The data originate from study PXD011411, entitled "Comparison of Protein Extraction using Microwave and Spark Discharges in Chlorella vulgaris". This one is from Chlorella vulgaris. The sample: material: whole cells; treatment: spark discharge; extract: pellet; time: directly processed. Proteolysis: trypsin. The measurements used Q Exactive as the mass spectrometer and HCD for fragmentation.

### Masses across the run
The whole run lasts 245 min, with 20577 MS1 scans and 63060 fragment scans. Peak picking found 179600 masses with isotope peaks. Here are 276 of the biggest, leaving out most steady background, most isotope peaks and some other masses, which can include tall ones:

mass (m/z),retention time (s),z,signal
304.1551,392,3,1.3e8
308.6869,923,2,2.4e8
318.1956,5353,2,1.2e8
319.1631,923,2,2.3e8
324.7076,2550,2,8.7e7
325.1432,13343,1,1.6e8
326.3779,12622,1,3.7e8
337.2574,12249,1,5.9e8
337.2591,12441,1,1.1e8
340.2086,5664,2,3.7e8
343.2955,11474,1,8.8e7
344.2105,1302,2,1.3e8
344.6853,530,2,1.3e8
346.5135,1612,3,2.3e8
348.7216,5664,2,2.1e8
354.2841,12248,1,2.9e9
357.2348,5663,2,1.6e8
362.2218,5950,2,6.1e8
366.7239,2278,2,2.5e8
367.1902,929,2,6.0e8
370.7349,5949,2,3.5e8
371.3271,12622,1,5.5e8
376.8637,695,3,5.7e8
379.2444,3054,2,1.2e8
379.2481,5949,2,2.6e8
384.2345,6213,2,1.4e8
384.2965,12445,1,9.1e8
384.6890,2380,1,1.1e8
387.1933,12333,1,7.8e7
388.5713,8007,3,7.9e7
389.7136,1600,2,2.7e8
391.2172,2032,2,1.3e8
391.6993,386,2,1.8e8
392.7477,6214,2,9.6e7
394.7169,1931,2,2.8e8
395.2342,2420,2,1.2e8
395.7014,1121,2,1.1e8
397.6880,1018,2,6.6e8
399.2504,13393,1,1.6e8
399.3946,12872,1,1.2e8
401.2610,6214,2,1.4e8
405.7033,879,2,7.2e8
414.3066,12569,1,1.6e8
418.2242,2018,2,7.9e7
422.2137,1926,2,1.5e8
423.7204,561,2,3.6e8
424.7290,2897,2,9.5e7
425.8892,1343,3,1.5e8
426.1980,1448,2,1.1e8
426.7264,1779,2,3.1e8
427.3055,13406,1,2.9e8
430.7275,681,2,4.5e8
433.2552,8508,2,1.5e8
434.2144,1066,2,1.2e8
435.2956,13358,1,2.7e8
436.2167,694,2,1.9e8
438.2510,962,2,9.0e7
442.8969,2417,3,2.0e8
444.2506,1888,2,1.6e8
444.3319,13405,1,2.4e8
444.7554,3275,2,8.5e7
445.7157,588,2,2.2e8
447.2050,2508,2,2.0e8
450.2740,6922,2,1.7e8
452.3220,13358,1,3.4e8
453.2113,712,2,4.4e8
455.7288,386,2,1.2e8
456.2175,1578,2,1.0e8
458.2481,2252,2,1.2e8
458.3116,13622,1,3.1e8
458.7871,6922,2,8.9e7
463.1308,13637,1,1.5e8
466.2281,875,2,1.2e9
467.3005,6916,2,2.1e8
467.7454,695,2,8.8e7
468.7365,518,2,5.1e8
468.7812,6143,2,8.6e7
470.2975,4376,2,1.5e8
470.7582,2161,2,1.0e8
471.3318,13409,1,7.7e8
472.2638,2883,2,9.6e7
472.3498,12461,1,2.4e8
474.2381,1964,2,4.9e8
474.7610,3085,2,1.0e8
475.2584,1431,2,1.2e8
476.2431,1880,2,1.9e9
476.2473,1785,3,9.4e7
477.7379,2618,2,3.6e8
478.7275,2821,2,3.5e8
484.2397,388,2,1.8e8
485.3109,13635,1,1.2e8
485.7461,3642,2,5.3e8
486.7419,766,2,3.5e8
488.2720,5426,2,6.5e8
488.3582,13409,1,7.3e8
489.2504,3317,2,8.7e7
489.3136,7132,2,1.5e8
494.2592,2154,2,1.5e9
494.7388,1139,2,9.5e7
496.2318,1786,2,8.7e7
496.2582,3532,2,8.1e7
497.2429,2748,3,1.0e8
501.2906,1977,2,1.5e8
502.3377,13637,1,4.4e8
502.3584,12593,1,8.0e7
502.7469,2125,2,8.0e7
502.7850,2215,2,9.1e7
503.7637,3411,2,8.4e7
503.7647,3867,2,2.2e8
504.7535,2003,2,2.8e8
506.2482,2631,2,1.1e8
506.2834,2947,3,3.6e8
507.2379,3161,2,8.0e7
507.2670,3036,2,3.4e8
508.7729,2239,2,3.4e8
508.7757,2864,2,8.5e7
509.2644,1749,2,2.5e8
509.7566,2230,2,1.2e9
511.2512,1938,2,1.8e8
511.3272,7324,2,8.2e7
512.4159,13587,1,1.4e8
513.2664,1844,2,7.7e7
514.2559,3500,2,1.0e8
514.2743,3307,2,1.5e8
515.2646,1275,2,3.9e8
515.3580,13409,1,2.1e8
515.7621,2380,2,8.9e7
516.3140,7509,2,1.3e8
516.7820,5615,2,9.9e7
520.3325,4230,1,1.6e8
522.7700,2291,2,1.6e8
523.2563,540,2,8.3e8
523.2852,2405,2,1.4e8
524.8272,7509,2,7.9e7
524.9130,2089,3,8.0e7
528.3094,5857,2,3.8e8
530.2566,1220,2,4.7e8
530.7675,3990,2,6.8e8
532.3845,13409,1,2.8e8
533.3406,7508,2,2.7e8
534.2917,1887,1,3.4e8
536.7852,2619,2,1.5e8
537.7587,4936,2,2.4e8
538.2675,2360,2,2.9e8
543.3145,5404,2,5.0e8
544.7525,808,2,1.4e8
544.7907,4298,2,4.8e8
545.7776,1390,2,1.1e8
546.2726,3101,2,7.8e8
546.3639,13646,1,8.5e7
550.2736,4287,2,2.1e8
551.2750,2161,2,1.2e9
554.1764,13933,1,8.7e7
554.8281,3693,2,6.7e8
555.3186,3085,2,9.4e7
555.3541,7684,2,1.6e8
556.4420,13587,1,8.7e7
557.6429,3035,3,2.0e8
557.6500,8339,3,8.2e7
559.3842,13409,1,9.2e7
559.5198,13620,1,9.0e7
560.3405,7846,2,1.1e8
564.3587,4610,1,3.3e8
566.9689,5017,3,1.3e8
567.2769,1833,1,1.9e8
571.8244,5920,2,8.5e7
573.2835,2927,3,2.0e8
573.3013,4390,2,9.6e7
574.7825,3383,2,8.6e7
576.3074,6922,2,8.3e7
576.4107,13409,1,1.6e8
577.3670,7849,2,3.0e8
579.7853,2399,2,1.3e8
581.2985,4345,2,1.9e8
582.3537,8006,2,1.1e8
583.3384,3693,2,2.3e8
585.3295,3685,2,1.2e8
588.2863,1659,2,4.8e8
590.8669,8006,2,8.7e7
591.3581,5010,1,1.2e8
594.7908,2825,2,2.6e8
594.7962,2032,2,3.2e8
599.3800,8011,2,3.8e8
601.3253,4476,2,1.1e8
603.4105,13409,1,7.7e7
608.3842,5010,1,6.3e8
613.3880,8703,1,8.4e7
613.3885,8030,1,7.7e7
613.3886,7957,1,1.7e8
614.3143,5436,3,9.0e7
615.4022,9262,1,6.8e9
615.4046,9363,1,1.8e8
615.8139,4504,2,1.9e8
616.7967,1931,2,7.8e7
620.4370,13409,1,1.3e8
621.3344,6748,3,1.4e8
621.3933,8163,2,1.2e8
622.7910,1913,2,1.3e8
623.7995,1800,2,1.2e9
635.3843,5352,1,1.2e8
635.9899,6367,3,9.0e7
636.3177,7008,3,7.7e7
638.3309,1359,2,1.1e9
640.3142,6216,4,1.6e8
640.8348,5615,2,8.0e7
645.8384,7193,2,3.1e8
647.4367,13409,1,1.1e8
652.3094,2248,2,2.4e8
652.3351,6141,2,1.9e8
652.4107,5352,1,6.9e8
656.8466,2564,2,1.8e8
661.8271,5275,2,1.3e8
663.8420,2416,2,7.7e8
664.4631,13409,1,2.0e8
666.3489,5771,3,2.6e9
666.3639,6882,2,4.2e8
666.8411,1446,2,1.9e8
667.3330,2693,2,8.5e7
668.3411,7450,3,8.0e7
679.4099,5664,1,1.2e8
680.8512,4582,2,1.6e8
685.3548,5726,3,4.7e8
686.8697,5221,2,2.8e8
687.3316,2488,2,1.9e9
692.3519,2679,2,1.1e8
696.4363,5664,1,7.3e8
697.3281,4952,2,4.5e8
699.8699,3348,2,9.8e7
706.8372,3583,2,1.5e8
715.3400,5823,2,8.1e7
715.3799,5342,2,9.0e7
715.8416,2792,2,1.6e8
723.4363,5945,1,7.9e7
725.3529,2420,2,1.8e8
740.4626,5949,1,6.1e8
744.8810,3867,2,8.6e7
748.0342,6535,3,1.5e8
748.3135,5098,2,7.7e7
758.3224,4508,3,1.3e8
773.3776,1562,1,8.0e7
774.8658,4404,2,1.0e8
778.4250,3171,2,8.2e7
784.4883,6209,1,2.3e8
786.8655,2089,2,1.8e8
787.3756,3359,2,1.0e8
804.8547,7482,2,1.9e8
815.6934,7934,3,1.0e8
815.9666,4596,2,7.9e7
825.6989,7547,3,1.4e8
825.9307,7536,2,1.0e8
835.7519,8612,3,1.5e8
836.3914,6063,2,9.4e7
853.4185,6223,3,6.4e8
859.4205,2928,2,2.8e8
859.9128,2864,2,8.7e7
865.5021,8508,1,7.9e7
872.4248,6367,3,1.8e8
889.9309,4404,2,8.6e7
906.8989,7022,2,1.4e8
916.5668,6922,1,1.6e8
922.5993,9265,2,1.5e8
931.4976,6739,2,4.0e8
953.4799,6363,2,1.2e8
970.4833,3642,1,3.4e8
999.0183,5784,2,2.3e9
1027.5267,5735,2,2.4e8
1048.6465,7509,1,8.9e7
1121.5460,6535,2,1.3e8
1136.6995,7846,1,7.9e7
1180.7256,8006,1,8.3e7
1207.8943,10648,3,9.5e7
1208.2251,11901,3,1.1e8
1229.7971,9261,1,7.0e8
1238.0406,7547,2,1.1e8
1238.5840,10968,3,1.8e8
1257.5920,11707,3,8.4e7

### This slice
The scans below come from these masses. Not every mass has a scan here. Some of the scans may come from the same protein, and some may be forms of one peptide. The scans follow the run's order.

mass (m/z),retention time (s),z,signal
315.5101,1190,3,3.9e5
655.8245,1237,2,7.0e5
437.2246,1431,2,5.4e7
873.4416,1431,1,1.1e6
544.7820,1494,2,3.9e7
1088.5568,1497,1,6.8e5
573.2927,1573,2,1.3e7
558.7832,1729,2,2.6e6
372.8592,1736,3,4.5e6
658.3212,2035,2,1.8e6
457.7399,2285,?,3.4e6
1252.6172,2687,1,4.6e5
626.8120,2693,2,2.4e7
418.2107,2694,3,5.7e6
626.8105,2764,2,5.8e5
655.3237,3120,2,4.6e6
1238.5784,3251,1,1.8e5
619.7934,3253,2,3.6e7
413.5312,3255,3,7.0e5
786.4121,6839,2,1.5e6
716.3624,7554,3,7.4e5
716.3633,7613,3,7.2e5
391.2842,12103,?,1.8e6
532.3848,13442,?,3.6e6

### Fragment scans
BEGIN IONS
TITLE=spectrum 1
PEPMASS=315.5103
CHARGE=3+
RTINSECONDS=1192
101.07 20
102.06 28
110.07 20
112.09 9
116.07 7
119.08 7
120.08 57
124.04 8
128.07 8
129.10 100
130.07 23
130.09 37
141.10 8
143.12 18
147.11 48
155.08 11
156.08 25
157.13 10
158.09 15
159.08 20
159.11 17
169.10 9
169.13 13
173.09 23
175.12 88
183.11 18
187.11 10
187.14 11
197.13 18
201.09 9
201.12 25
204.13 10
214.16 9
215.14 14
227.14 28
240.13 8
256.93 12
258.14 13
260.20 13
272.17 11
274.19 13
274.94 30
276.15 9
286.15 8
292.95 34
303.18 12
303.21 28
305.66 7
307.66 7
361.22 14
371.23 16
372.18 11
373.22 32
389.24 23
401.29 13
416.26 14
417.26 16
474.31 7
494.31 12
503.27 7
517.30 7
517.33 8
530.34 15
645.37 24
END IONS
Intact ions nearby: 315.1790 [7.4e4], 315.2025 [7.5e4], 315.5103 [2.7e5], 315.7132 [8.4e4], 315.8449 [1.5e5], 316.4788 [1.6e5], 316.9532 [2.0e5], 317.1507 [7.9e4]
Peptide call: AEVDLNKR
Confidence in the match: very strong
Alternatives: n/a
Source protein: 40S ribosomal protein S18 (D9Q98_006599, A0A9D4YVE2)
Marked peaks:
imm E: 102.06
imm R-17: 112.09
y1-17: 158.09
a2: 173.09
y1: 175.12
b2: 201.09
y2: 303.21
y3: 417.26
y4: 530.34
y5: 645.37

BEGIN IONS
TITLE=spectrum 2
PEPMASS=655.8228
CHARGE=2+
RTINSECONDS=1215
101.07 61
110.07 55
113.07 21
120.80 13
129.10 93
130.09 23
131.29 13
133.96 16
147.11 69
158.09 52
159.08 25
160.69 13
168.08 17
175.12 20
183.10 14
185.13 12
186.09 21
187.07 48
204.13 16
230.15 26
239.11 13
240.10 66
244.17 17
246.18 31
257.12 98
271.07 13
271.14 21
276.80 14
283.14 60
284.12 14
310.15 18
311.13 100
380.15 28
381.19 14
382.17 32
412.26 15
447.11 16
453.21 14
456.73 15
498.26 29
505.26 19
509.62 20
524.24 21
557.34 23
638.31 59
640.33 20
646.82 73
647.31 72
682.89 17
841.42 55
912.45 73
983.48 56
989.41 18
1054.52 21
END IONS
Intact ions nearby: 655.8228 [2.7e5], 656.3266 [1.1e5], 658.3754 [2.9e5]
Peptide call: QGAAAASNAAHDVK
Confidence in the match: very strong
Alternatives: n/a
Source protein: Uncharacterized protein (D9Q98_001403, A0A9D4U1S6)
Marked peaks:
a1: 101.07
imm H: 110.07
y1-18: 129.10
y1-17: 130.09
y1: 147.11
a2: 158.09
int(AS): 159.08
b2-18: 168.08
b2: 186.09
b3-18: 239.11
b3-17: 240.10
y2: 246.18
b3: 257.12
int(GAAA): 271.14
b4-18: 310.15
b4-17: 311.13
b5-18: 381.19
b5-17: 382.17
b6-17: 453.21
y9^2: 456.73
y4: 498.26
b12-18^2: 524.24
y6: 640.33
prec-18^2: 646.82
prec-17^2: 647.31
y8: 841.42
y9: 912.45
y10: 983.48
y11: 1054.52

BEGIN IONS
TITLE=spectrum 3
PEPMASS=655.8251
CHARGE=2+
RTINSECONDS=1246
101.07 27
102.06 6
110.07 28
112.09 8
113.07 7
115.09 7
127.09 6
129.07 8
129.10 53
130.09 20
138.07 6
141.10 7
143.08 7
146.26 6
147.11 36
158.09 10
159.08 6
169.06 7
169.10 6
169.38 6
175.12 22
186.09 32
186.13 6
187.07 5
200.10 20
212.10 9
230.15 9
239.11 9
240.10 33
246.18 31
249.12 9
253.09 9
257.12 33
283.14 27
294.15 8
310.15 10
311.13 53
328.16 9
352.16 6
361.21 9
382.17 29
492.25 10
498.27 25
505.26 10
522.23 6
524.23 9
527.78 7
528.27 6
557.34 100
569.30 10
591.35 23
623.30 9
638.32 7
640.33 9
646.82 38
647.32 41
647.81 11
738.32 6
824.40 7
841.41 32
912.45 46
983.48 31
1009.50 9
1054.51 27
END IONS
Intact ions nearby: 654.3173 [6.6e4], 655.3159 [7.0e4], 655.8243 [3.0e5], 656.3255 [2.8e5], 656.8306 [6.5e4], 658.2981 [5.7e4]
Same precursor as scan 2. Recurring here: that scan's y1, y2, y4, y6, y8, y9, y10 and y11.
Peptide call: QGAAAASNAAHDVK
Confidence in the match: very strong
Alternatives: n/a
Source protein: Uncharacterized protein (D9Q98_001403, A0A9D4U1S6)
Marked peaks:
a1: 101.07
imm H: 110.07
int(AA-28): 115.09
int(GA): 129.07
y1-18: 129.10
y1-17: 130.09
int(AA): 143.08
y1: 147.11
a2: 158.09
int(AS): 159.08
b2-17: 169.06
b2: 186.09
int(GAA): 200.10
b3-18: 239.11
b3-17: 240.10
y2: 246.18
int(HD): 253.09
b3: 257.12
b4-18: 310.15
b4-17: 311.13
b4: 328.16
int(HDV): 352.16
y3: 361.21
b5-17: 382.17
y10^2: 492.25
y4: 498.27
b12-18^2: 524.23
y5: 569.30
y6: 640.33
prec-18^2: 646.82
prec-18^2 isotope: 647.32
y8-17: 824.40
y8: 841.41
y9: 912.45
y10: 983.48
y11: 1054.51

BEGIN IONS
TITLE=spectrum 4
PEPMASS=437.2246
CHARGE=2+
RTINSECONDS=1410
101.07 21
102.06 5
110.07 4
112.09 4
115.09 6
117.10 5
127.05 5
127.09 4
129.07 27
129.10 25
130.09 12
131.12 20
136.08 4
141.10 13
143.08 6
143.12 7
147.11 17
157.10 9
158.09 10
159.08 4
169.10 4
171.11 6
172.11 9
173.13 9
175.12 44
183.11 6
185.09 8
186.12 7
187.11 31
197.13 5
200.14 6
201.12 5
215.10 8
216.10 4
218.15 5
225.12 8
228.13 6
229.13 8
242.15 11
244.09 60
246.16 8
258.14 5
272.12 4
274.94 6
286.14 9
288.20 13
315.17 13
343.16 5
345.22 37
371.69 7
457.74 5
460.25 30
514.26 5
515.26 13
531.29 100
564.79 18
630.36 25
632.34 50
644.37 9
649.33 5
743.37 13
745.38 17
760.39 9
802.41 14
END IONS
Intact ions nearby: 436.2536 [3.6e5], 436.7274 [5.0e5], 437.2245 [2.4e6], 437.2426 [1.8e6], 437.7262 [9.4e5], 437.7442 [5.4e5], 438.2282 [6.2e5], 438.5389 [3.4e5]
Peptide call: AGDVADVAR
Confidence in the match: very strong
Alternatives: n/a
Source protein: Uncharacterized protein (D9Q98_001403, A0A9D4U1S6)
Marked peaks:
a2: 101.07
imm R-17: 112.09
b2: 129.07
int(VA-28): 143.12
y1-17: 158.09
int(VA): 171.11
y1: 175.12
int(DV-28): 187.11
int(DV): 215.10
a3: 216.10
y2-17: 229.13
b3: 244.09
y2: 246.16
int(GDV): 272.12
int(DVA): 286.14
a4: 315.17
b4: 343.16
y3: 345.22
y4: 460.25
y5-17: 514.26
y5: 531.29
y6: 630.36
y7: 745.38
y8: 802.41

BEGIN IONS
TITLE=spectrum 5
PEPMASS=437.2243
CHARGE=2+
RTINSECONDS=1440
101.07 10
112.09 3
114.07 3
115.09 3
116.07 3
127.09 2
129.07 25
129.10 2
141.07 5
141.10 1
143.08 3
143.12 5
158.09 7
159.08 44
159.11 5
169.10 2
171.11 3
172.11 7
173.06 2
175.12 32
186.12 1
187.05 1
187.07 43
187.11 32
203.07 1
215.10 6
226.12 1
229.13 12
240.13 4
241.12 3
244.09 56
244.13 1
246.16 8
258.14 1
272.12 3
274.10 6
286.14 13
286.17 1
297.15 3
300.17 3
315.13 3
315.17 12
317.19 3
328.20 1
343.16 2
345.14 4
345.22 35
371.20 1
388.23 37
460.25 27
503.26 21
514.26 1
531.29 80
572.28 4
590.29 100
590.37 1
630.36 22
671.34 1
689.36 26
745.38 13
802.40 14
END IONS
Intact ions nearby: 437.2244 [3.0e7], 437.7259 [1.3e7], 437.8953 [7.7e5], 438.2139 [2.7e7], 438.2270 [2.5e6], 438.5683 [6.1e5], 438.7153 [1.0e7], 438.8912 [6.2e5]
Same precursor as scan 4. Shared peaks include scan 4's y1, y2, y3, y4, y5, y6, y7 and y8.
Peptide call: AGDVADVAR
Confidence in the match: very strong
Alternatives: n/a
Source protein: Uncharacterized protein (D9Q98_001403, A0A9D4U1S6)
Marked peaks:
a2: 101.07
imm R-17: 112.09
b2: 129.07
int(VA-28): 143.12
y1-17: 158.09
int(AD-28): 159.08
int(VA): 171.11
int(GD): 173.06
y1: 175.12
int(AD): 187.07
int(DV-28): 187.11
int(DV): 215.10
y2-17: 229.13
b3: 244.09
y2: 246.16
int(GDV): 272.12
int(DVA): 286.14
a4: 315.17
y3-17: 328.20
b4: 343.16
y3: 345.22
y4: 460.25
y5-17: 514.26
y5: 531.29
y6: 630.36
y7: 745.38
y8: 802.40

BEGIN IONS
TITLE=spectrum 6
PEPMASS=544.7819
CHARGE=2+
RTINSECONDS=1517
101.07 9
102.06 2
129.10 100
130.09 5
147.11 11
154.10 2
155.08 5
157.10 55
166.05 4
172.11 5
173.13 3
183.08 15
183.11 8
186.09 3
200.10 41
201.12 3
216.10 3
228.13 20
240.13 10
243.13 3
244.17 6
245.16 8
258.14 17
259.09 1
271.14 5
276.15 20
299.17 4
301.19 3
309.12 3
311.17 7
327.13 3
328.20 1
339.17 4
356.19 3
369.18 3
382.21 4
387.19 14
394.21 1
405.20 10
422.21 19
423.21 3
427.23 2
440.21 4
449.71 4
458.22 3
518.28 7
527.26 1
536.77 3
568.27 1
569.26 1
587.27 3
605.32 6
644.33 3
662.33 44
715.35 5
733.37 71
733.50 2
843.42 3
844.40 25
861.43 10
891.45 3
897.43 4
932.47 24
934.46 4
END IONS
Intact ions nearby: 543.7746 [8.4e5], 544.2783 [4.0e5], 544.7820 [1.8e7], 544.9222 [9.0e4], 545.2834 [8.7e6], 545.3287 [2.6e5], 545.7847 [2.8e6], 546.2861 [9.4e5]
Peptide call: GVAQAGSLEEK
Confidence in the match: very strong
Alternatives: n/a
Source protein: Uncharacterized protein (D9Q98_001403, A0A9D4U1S6)
Marked peaks:
imm Q: 101.07
imm E: 102.06
a2: 129.10
y1-17: 130.09
y1: 147.11
b2: 157.10
int(AQ-28): 172.11
int(SL-28): 173.13
int(SL-18): 183.11
int(AQ): 200.10
int(SL): 201.12
int(AGS): 216.10
b3: 228.13
int(LE): 243.13
y2-18: 258.14
int(EE): 259.09
int(AQA): 271.14
y2: 276.15
int(VAQ): 299.17
a4: 328.20
b4-17: 339.17
b4: 356.19
y3-18: 387.19
y3: 405.20
y8-18^2: 422.21
b5: 427.23
y9-17^2: 458.22
y4: 518.28
y5: 605.32
y6-18: 644.33
y6: 662.33
y7: 733.37
y8-18: 843.42
y8-17: 844.40
y8: 861.43
y9: 932.47

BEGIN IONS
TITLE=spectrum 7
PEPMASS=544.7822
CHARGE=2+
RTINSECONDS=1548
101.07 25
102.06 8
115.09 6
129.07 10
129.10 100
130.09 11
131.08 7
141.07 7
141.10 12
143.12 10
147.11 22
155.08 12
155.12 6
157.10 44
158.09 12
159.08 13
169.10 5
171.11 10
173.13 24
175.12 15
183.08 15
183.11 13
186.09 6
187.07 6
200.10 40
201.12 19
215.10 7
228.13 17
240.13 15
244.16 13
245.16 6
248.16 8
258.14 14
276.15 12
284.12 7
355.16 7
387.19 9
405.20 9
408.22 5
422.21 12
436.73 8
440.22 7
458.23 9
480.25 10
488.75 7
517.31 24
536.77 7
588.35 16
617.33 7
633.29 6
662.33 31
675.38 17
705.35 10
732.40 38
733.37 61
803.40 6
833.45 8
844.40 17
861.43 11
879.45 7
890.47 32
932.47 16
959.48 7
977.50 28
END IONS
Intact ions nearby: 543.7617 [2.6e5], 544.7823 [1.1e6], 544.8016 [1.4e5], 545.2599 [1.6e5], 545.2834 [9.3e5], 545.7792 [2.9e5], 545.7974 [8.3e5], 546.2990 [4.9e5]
The same precursor as scan 6. Shared peaks include that scan's b3, y1, y2, y3, y6, y7, y8 and y9.
Peptide call: GVAQAGSLEEK
Confidence in the match: very strong
Alternatives: n/a
Source protein: Uncharacterized protein (D9Q98_001403, A0A9D4U1S6)
Marked peaks:
imm Q: 101.07
imm E: 102.06
a2: 129.10
y1-17: 130.09
y1: 147.11
b2: 157.10
b3: 228.13
y2-18: 258.14
y2: 276.15
y3-18: 387.19
y3: 405.20
y8-18^2: 422.21
y9-17^2: 458.23
y6: 662.33
y7: 733.37
y8-17: 844.40
y8: 861.43
y9: 932.47

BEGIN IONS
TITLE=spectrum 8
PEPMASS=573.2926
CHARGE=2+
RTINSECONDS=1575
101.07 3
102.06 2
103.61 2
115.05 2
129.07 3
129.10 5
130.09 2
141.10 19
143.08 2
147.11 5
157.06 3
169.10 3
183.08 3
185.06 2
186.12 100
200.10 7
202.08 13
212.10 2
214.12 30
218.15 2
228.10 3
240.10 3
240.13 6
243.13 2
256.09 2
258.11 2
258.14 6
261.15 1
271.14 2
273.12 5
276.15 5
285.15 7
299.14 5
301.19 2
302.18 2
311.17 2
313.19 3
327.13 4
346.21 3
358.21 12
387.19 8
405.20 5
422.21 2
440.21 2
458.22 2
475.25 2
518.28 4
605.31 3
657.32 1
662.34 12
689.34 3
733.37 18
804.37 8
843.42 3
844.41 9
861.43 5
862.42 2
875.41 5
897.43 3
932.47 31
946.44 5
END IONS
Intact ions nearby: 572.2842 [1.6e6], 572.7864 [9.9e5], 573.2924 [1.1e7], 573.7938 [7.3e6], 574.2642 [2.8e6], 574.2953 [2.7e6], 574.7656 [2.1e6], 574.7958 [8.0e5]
Against scan 7, the neutral mass is about 57.02 Da heavier. Shared peaks include scan 7's y1, y2, y3, y6, y7, y8 and y9. Moved by the same mass: that scan's b2 to 214.12, b3 to 285.15.
Peptide call: (cam)-GVAQAGSLEEK
Confidence in the match: strong
Alternatives: n/a
Source protein: Uncharacterized protein (D9Q98_001403, A0A9D4U1S6)
Marked peaks:
imm Q: 101.07
imm E: 102.06
b1: 115.05
int(AG): 129.07
y1-18: 129.10
y1-17: 130.09
y1: 147.11
a2: 186.12
int(AQ): 200.10
b2: 214.12
int(LE): 243.13
y2-18: 258.14
int(AQA): 271.14
y2: 276.15
b3: 285.15
y3-18: 387.19
y3: 405.20
y9-17^2: 458.22
y4: 518.28
y5: 605.31
y6: 662.34
y7: 733.37
y8-18: 843.42
y8-17: 844.41
y8: 861.43
y9: 932.47

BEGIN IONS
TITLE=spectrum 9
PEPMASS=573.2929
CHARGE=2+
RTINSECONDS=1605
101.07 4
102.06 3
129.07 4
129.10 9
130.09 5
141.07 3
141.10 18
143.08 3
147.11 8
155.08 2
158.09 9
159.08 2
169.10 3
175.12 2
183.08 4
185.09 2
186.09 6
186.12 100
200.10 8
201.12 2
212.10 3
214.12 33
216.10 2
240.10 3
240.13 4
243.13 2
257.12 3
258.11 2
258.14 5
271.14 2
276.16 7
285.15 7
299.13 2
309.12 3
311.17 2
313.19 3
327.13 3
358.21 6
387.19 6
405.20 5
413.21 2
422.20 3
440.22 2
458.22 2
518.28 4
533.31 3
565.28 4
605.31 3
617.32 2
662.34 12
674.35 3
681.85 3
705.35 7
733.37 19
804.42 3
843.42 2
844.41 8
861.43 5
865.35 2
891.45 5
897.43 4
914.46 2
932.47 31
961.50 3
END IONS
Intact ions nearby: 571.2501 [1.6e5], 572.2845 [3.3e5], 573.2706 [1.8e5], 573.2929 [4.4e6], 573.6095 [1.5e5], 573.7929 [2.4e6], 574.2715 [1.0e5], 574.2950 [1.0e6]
Same precursor as scan 8. Shared peaks include scan 8's y2, y3, y4, y5, y6, y7, y8 and y9.
Peptide call: (cam)-GVAQAGSLEEK
Confidence in the match: moderate
Alternatives: n/a
Source protein: Uncharacterized protein (D9Q98_001403, A0A9D4U1S6), if the peptide is right
Marked peaks:
imm Q: 101.07
imm E: 102.06
int(AG): 129.07
y1-18: 129.10
y1-17: 130.09
y1: 147.11
a2: 186.12
int(AQ): 200.10
int(SL): 201.12
b2: 214.12
int(AGS): 216.10
int(LE): 243.13
int(QAG): 257.12
y2-18: 258.14
int(AQA): 271.14
y2: 276.16
b3: 285.15
y3-18: 387.19
y3: 405.20
b4: 413.21
y9-17^2: 458.22
y4: 518.28
y5: 605.31
y6: 662.34
y7: 733.37
y8-18: 843.42
y8-17: 844.41
y8: 861.43
y9-18: 914.46
y9: 932.47

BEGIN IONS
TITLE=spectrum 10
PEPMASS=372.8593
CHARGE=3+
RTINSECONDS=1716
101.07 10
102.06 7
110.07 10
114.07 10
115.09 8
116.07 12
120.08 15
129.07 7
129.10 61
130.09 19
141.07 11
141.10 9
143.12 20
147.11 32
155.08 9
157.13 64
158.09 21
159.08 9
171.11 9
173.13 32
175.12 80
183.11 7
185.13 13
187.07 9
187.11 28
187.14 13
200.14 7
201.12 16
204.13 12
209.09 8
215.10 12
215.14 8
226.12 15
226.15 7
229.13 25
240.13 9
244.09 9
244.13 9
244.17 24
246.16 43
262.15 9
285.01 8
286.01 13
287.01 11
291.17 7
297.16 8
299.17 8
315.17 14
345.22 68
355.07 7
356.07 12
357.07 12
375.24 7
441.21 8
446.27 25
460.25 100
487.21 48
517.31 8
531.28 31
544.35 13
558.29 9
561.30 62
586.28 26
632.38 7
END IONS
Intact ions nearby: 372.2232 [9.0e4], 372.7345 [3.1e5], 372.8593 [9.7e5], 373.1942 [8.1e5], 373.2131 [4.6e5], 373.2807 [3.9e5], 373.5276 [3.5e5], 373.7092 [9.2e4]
Compared with scan 4, the neutral mass is about 243.12 Da heavier. The peaks in common include scan 4's y1, y2, y3 and y4. Moved by the same mass: scan 4's b3 to 487.21 (b5 here), b4 to 586.28 (b6 here).
Peptide call: DKAGDVADVAR
Confidence in the match: very strong
Alternatives: n/a
Source protein: Uncharacterized protein (D9Q98_001403, A0A9D4U1S6)
Marked peaks:
y1-17: 158.09
y1: 175.12
b2-18: 226.12
y2-17: 229.13
int(AGD): 244.09
b2: 244.13
y2: 246.16
b3-18: 297.16
b3: 315.17
y3: 345.22
y4: 460.25
b5: 487.21
a6: 558.29
b6: 586.28

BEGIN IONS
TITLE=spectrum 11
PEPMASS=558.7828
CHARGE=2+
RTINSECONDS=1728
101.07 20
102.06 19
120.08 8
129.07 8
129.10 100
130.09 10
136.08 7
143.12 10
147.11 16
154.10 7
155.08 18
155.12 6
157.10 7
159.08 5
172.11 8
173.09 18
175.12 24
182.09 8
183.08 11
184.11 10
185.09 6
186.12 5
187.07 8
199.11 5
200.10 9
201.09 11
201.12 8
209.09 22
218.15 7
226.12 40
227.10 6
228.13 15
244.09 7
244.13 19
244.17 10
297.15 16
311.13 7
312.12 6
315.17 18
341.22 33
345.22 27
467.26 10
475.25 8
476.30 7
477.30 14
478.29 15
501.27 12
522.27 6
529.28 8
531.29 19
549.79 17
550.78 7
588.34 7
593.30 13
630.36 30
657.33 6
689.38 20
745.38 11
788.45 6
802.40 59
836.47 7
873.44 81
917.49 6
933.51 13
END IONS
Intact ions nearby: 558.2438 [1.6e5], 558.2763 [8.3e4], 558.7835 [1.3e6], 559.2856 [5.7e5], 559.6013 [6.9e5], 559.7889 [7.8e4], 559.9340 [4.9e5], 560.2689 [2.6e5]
Same neutral mass as scan 10, in a different charge state and at about the same time. Shared peaks include that scan's b2, b3, y1 and y3.
Peptide call: DKAGDVADVAR
Confidence in the match: strong
Alternatives: n/a
Source protein: Uncharacterized protein (D9Q98_001403, A0A9D4U1S6)
Marked peaks:
y1: 175.12
b2-18: 226.12
b2-17: 227.10
int(AGD): 244.09
b2: 244.13
b3-18: 297.15
b3: 315.17
y3: 345.22
y10^2: 501.27
y5: 531.29
y6: 630.36
y7: 745.38
y8: 802.40
y9: 873.44

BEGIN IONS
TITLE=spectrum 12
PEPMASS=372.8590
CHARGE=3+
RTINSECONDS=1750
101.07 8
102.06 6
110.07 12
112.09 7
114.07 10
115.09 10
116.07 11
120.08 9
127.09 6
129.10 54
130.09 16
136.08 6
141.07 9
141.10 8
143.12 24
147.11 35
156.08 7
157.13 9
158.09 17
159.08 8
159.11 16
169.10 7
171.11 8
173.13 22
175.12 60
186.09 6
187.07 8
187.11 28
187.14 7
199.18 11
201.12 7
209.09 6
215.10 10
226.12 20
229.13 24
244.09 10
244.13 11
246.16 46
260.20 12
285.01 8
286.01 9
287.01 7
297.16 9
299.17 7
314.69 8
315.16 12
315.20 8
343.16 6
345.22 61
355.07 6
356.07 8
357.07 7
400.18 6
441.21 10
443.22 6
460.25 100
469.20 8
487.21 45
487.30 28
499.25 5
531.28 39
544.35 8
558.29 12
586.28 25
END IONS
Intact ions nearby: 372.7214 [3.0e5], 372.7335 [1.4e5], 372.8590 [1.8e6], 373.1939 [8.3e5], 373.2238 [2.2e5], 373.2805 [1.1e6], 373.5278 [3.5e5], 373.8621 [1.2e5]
The same precursor as scan 10. Shared peaks include scan 10's b2, b3, b5, b6, y1, y2, y3 and y4.
Peptide call: DKAGDVADVAR
Confidence in the match: very strong
Alternatives: n/a
Source protein: Uncharacterized protein (D9Q98_001403, A0A9D4U1S6)
Marked peaks:
imm R-17: 112.09
int(VA-28): 143.12
y1-17: 158.09
int(AD-28): 159.08
int(VA): 171.11
y1: 175.12
int(AD): 187.07
int(DV-28): 187.11
int(DV): 215.10
b2-18: 226.12
y2-17: 229.13
int(AGD): 244.09
b2: 244.13
y2: 246.16
b3-18: 297.16
b3: 315.16
int(AGDV): 343.16
y3: 345.22
y4-17: 443.22
y4: 460.25
b5-18: 469.20
b5: 487.21
y5: 531.28
a6: 558.29
b6: 586.28

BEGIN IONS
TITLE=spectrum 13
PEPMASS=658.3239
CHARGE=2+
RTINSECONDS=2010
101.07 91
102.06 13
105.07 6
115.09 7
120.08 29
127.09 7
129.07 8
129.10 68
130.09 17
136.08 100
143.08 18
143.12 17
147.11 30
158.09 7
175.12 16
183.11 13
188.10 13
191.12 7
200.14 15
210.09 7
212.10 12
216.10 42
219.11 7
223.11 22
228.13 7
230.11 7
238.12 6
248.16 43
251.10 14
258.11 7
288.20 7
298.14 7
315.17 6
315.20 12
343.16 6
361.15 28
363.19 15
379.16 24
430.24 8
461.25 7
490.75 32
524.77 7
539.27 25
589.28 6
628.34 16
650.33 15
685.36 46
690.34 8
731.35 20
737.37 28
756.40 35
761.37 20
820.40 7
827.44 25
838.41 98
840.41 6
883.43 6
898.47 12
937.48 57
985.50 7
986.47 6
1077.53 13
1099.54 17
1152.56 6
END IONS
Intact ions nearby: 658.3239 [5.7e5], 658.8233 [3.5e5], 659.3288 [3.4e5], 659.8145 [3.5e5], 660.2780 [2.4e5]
Peptide call: YSQVTSSSLDTK
Confidence in the match: very strong
Alternatives: n/a
Source protein: 40S ribosomal protein S18 (D9Q98_006599, A0A9D4YVE2)
Marked peaks:
imm Q: 101.07
y1-18: 129.10
y1-17: 130.09
imm Y: 136.08
y1: 147.11
a2: 223.11
y2: 248.16
b2: 251.10
int(SQV): 315.17
b3-18: 361.15
y3: 363.19
b3: 379.16
y10-17^2: 524.77
y6: 650.33
y7: 737.37
y8-18: 820.40
y8: 838.41
y9: 937.48
y11: 1152.56

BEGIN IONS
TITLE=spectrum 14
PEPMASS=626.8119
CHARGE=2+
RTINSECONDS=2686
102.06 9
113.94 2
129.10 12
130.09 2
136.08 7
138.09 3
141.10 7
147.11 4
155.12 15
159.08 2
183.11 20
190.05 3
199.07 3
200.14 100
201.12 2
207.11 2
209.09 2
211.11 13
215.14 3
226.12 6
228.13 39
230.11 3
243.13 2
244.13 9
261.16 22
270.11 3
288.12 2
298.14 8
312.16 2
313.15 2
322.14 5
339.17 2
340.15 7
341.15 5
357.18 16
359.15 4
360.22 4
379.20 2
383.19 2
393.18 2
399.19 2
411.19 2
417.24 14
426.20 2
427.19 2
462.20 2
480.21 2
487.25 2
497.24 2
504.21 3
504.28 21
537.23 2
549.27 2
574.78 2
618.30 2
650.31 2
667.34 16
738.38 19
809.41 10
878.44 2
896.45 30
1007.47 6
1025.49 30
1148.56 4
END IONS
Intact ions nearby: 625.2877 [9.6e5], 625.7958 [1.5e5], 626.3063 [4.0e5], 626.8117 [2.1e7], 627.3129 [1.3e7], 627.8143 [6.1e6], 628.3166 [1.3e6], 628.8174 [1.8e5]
Peptide call: NLESAAYSGVNK
Confidence in the match: very strong
Alternatives: n/a
Source protein: Uncharacterized protein (D9Q98_001403, A0A9D4U1S6)
Marked peaks:
imm E: 102.06
y1-18: 129.10
y1-17: 130.09
imm Y: 136.08
y1: 147.11
int(SA): 159.08
a2: 200.14
b2-17: 211.11
int(LE-28): 215.14
b2: 228.13
int(SAA): 230.11
int(LE): 243.13
y2-17: 244.13
y2: 261.16
int(ESA-18): 270.11
int(ESA): 288.12
int(AYS): 322.14
b3-18: 339.17
b3-17: 340.15
b3: 357.18
int(ESAA): 359.15
y3: 360.22
int(SAAY): 393.18
y4: 417.24
b4-18: 426.20
b4-17: 427.19
y5-17: 487.25
b5-18: 497.24
y5: 504.28
prec-17^2: 618.30
y6-17: 650.31
y6: 667.34
y7: 738.38
y8: 809.41
y9-18: 878.44
y9: 896.45
y10-18: 1007.47
y10: 1025.49

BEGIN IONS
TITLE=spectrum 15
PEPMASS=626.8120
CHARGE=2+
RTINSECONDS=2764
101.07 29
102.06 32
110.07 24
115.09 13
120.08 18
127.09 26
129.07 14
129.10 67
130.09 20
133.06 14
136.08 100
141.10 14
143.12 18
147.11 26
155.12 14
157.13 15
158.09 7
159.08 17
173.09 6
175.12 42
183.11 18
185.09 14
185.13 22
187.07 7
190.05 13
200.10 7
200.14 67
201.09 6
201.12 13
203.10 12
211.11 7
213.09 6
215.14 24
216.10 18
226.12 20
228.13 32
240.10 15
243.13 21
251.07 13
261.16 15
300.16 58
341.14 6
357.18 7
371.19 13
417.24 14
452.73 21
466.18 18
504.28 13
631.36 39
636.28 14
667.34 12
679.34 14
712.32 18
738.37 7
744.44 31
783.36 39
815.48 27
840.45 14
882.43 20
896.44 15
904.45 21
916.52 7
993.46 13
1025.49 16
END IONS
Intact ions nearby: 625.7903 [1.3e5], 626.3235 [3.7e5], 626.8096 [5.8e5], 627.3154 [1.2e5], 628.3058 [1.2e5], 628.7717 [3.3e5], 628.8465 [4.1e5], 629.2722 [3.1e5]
The same precursor as scan 14. Recurring here: scan 14's y1, y2, y4, y5, y6, y7, y9 and y10.
Peptide call: NLESAAYSGVNK
Confidence in the match: very strong
Alternatives: n/a
Source protein: Uncharacterized protein (D9Q98_001403, A0A9D4U1S6)
Marked peaks:
imm E: 102.06
y1-18: 129.10
y1-17: 130.09
imm Y: 136.08
y1: 147.11
a2: 200.14
b2-17: 211.11
b2: 228.13
y2: 261.16
b3: 357.18
y4: 417.24
y5: 504.28
y6: 667.34
y7: 738.37
y9: 896.44
y10: 1025.49

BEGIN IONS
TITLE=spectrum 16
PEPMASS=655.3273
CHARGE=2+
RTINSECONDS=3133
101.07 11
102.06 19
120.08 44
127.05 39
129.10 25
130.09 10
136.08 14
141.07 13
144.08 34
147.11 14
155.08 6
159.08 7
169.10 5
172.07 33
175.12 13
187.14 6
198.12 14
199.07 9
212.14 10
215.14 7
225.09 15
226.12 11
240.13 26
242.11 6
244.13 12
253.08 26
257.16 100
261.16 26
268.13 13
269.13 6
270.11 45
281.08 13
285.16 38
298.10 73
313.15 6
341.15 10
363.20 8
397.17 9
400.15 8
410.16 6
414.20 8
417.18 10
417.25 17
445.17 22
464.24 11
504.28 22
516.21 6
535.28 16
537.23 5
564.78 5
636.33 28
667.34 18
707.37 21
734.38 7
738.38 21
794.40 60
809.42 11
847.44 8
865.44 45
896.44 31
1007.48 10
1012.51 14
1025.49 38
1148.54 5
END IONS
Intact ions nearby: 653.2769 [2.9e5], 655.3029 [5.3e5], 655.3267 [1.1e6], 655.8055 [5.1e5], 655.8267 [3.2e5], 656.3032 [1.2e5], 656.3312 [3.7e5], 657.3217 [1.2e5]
Against scan 15, this peptide measures about 57.03 Da heavier. Shared peaks include scan 15's y1, y2, y4, y5, y6, y7, y9 and y10. Shifted by that mass: scan 15's b3 to 414.20.
Peptide call: (cam)-NLESAAYSGVNK
Confidence in the match: moderate
Alternatives: n/a
Source protein: Uncharacterized protein (D9Q98_001403, A0A9D4U1S6), if the peptide is right
Marked peaks:
imm E: 102.06
y1-18: 129.10
y1-17: 130.09
imm Y: 136.08
a1: 144.08
y1: 147.11
b1: 172.07
y2-17: 244.13
a2: 257.16
y2: 261.16
b2-17: 268.13
b2: 285.16
b3-17: 397.17
b3: 414.20
y4: 417.25
y5: 504.28
y6: 667.34
y7: 738.38
y8: 809.42
y9: 896.44
y10-18: 1007.48
y10: 1025.49

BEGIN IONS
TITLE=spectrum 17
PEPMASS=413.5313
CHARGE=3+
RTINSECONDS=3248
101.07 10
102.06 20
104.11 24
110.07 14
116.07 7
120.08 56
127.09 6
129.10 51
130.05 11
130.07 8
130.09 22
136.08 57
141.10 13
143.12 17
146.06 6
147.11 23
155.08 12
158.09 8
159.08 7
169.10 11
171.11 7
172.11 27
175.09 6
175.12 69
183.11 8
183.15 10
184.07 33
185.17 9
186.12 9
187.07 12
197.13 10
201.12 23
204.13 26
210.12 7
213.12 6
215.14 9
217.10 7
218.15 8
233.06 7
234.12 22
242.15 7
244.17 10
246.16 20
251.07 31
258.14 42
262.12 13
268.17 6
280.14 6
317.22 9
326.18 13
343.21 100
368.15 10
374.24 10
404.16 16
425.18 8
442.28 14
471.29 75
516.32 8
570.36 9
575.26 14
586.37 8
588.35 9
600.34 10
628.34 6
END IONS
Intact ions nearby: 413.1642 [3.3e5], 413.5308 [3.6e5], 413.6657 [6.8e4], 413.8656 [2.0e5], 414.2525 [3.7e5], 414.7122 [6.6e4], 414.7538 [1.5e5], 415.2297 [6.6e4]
Peptide call: NFYGEGEVPAR
Confidence in the match: very strong
Alternatives: n/a
Source protein: Uncharacterized protein (D9Q98_001403, A0A9D4U1S6)
Marked peaks:
imm E: 102.06
imm F: 120.08
imm Y: 136.08
y1-17: 158.09
y3^2: 172.11
y1: 175.12
a2: 234.12
y2: 246.16
b2: 262.12
int(VPA): 268.17
y3-17: 326.18
y3: 343.21
b3: 425.18
y4: 442.28
y6: 628.34

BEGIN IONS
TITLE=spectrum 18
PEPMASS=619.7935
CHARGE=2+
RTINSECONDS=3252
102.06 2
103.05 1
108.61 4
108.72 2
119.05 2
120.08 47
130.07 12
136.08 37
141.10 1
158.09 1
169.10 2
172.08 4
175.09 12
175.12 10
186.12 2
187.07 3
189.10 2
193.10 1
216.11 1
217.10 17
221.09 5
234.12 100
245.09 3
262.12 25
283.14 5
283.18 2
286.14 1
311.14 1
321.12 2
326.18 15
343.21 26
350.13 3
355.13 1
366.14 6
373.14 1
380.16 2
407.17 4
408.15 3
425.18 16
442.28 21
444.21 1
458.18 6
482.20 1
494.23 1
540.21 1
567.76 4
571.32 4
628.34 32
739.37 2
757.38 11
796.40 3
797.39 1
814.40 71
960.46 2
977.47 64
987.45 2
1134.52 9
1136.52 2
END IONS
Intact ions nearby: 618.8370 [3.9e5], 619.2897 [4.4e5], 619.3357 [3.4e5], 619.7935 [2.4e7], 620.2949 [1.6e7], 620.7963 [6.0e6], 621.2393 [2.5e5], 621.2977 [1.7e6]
Same neutral mass as scan 17, at another charge and at about the same time. Recurring here: scan 17's b2, b3, y1, y3, y4 and y6.
Peptide call: NFYGEGEVPAR
Confidence in the match: very strong
Alternatives: n/a
Source protein: Uncharacterized protein (D9Q98_001403, A0A9D4U1S6)
Marked peaks:
imm E: 102.06
imm F: 120.08
imm Y: 136.08
int(PA-28): 141.10
y1-17: 158.09
int(PA): 169.10
y1: 175.12
int(GE): 187.07
int(YG-28): 193.10
int(YG): 221.09
a2: 234.12
b2-17: 245.09
b2: 262.12
int(FY-28): 283.14
int(GEV): 286.14
int(FY): 311.14
y3-17: 326.18
y3: 343.21
int(YGE): 350.13
int(GEGE): 373.14
b3-18: 407.17
b3-17: 408.15
b3: 425.18
y4: 442.28
b4: 482.20
y5: 571.32
y6: 628.34
y7-18: 739.37
y7: 757.38
y8-18: 796.40
y8: 814.40
y9: 977.47

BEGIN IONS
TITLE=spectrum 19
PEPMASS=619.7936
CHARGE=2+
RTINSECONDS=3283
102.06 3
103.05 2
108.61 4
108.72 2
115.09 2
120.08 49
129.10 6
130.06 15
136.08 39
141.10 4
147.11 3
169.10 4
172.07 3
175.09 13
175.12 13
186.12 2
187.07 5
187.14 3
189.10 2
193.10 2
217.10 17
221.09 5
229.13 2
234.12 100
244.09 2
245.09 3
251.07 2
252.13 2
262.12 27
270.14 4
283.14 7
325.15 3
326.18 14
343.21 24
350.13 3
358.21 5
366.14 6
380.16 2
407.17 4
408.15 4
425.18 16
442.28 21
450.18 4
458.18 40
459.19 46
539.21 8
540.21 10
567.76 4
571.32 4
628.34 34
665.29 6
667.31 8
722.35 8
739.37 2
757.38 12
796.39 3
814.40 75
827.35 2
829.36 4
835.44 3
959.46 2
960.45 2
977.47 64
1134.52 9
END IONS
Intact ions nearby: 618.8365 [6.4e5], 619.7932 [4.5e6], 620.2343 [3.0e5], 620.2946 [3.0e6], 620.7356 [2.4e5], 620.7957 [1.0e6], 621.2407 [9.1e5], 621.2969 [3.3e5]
Same precursor as scan 18. Shared peaks include scan 18's y1, y3, y4, y5, y6, y7, y8 and y9.
Peptide call: NFYGEGEVPAR
Confidence in the match: very strong
Alternatives: n/a
Source protein: Uncharacterized protein (D9Q98_001403, A0A9D4U1S6)
Marked peaks:
imm E: 102.06
imm F: 120.08
imm Y: 136.08
int(PA-28): 141.10
int(PA): 169.10
y1: 175.12
int(GE): 187.07
int(YG-28): 193.10
int(YG): 221.09
y2-17: 229.13
a2: 234.12
int(GEG): 244.09
b2-17: 245.09
b2: 262.12
y3-17: 326.18
y3: 343.21
int(YGE): 350.13
b3-18: 407.17
b3-17: 408.15
b3: 425.18
y4: 442.28
y5: 571.32
y6: 628.34
y7-18: 739.37
y7: 757.38
y8-18: 796.39
y8: 814.40
y9-18: 959.46
y9-17: 960.45
y9: 977.47

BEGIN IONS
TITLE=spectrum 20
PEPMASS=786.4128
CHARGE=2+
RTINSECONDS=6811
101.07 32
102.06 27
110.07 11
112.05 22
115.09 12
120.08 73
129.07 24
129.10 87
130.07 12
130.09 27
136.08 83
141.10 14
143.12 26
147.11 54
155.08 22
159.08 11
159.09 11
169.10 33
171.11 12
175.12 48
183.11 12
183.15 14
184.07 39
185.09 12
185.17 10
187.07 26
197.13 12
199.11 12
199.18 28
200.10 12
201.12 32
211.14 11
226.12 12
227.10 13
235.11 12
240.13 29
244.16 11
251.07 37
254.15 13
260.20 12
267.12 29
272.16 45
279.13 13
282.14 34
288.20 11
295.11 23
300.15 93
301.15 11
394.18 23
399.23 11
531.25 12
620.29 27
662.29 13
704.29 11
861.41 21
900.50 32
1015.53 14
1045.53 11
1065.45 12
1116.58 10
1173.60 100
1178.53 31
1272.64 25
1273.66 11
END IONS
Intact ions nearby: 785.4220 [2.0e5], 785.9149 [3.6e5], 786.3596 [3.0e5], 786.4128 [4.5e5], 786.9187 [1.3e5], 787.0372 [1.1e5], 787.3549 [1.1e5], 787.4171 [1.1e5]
Peptide call: (ac)-GSLVGTDNFTHILR
Confidence in the match: very strong
Alternatives: n/a
Source protein: 40S ribosomal protein S18 (D9Q98_006599, A0A9D4YVE2)
Marked peaks:
imm H: 110.07
imm F: 120.08
a2: 159.08
y1: 175.12
b2: 187.07
a3: 272.16
b3-18: 282.14
y2: 288.20
b3: 300.15
b4: 399.23
y7: 900.50
y8: 1015.53
y9: 1116.58
y10: 1173.60

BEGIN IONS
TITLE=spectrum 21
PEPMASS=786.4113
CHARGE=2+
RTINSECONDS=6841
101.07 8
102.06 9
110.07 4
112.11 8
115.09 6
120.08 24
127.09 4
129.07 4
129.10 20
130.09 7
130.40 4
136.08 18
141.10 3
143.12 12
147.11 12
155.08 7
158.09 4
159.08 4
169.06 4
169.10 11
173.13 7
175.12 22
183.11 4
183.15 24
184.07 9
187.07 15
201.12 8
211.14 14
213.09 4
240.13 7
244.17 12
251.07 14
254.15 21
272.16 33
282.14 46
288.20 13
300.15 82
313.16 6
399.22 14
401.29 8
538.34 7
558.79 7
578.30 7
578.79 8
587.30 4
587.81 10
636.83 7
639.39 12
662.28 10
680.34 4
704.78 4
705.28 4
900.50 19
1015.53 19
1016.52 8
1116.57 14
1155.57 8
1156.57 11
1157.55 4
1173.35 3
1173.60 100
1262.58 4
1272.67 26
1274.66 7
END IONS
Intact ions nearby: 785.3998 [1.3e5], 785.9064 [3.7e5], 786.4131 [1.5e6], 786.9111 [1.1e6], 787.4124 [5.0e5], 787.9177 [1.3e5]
Same precursor as scan 20. Recurring here: that scan's b3, b4, y1, y2, y7, y8, y9 and y10.
Peptide call: (ac)-GSLVGTDNFTHILR
Confidence in the match: very strong
Alternatives: n/a
Source protein: 40S ribosomal protein S18 (D9Q98_006599, A0A9D4YVE2)
Marked peaks:
imm H: 110.07
imm F: 120.08
y1-17: 158.09
a2: 159.08
b2-18: 169.06
int(SL-28): 173.13
y1: 175.12
int(SL-18): 183.11
b2: 187.07
int(SL): 201.12
a3: 272.16
b3-18: 282.14
y2: 288.20
b3: 300.15
b4: 399.22
y3: 401.29
y4: 538.34
y9^2: 558.79
y10-18^2: 578.30
y10-17^2: 578.79
y10^2: 587.30
y5: 639.39
y7: 900.50
y8: 1015.53
y9: 1116.57
y10-17: 1156.57
y10: 1173.60
y11: 1272.67

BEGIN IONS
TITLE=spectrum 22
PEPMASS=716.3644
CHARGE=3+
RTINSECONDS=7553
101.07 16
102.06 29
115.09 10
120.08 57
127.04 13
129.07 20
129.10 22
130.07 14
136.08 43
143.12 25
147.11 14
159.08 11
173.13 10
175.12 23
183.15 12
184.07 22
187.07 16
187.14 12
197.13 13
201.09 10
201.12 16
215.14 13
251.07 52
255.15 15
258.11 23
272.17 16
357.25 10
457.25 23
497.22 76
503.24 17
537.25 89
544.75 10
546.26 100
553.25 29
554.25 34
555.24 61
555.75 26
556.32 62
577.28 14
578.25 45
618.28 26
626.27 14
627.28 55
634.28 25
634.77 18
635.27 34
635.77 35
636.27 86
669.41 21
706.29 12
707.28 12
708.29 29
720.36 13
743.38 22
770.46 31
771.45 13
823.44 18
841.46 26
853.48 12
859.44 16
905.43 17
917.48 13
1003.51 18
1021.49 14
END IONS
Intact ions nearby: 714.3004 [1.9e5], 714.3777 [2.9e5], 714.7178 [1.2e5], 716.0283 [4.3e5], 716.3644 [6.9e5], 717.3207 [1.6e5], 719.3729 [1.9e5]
Peptide call: AGELSAEELESIM(ox)TIVANPR at M+1
Confidence in the match: strong
Alternatives: n/a
Source protein: 40S ribosomal protein S18 (D9Q98_006599, A0A9D4YVE2)
Marked peaks:
a2: 101.07
imm E: 102.06
b2: 129.07
y1: 175.12
y2-17: 255.15
b3: 258.11
y2: 272.17
y4: 457.25
y5: 556.32
y6: 669.41
y7: 770.46
y8: 917.48

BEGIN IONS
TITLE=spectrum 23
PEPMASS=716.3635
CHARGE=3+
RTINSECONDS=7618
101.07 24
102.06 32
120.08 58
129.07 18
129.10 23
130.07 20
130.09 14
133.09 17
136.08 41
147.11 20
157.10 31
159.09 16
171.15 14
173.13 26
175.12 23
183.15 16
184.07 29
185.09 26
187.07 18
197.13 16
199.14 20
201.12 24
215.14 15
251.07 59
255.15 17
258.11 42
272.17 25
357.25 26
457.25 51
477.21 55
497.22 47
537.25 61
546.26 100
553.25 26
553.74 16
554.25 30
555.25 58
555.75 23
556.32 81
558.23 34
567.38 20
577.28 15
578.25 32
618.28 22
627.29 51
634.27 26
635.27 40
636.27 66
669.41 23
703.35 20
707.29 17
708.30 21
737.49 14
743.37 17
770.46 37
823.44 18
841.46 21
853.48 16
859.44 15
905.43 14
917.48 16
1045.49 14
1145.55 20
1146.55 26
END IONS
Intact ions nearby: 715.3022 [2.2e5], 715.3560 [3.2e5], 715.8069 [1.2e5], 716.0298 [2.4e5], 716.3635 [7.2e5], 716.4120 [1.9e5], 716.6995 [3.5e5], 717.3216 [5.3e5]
Peptide call: AGELSAEELESIM(ox)TIVANPR at M+1
Confidence in the match: strong
Alternatives: n/a
Source protein: 40S ribosomal protein S18 (D9Q98_006599, A0A9D4YVE2)
Marked peaks:
a2: 101.07
imm E: 102.06
b2: 129.07
y1: 175.12
y2-17: 255.15
b3: 258.11
y2: 272.17
y4: 457.25
y5: 556.32
y6: 669.41
y7: 770.46

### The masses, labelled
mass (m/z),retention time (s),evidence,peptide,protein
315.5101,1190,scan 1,AEVDLNKR,40S ribosomal protein S18 (A0A9D4YVE2)
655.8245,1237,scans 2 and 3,QGAAAASNAAHDVK,Uncharacterized protein (A0A9D4U1S6)
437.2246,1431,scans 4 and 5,AGDVADVAR,Uncharacterized protein (A0A9D4U1S6)
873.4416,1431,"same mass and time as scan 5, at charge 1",AGDVADVAR,Uncharacterized protein (A0A9D4U1S6)
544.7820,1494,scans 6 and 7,GVAQAGSLEEK,Uncharacterized protein (A0A9D4U1S6)
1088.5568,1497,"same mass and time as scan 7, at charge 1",GVAQAGSLEEK,Uncharacterized protein (A0A9D4U1S6)
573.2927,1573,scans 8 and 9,(cam)-GVAQAGSLEEK,Uncharacterized protein (A0A9D4U1S6)
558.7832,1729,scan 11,DKAGDVADVAR,Uncharacterized protein (A0A9D4U1S6)
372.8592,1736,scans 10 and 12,DKAGDVADVAR,Uncharacterized protein (A0A9D4U1S6)
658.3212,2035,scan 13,YSQVTSSSLDTK,40S ribosomal protein S18 (A0A9D4YVE2)
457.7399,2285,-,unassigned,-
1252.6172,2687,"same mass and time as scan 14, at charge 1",NLESAAYSGVNK,Uncharacterized protein (A0A9D4U1S6)
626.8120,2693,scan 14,NLESAAYSGVNK,Uncharacterized protein (A0A9D4U1S6)
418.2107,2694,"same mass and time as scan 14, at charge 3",NLESAAYSGVNK,Uncharacterized protein (A0A9D4U1S6)
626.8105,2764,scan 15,NLESAAYSGVNK,Uncharacterized protein (A0A9D4U1S6)
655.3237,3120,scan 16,(cam)-NLESAAYSGVNK (uncertain),"Uncharacterized protein (A0A9D4U1S6), if the peptide is right"
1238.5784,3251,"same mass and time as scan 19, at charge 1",NFYGEGEVPAR,Uncharacterized protein (A0A9D4U1S6)
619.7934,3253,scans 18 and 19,NFYGEGEVPAR,Uncharacterized protein (A0A9D4U1S6)
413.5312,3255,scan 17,NFYGEGEVPAR,Uncharacterized protein (A0A9D4U1S6)
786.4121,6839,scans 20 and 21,(ac)-GSLVGTDNFTHILR,40S ribosomal protein S18 (A0A9D4YVE2)
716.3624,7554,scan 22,AGELSAEELESIM(ox)TIVANPR at M+1,40S ribosomal protein S18 (A0A9D4YVE2)
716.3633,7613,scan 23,AGELSAEELESIM(ox)TIVANPR at M+1,40S ribosomal protein S18 (A0A9D4YVE2)
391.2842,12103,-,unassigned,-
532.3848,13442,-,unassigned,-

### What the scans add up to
- Scans 1, 13, 20, 21, 22 and 23: 4 peptides of 40S ribosomal protein S18 (D9Q98_006599, A0A9D4YVE2). These scans cover residues 2-15, 49-76 and 96-107 of its 153 residues.
- Scans 2, 3, 4, 5, 6, 7, 8, 10, 11, 12, 14, 15, 17, 18 and 19: 6 peptides of Uncharacterized protein (D9Q98_001403, A0A9D4U1S6). These scans cover residues 184-197, 202-235 and 256-266 of its 273 residues. Scans 9 and 16 may belong here too.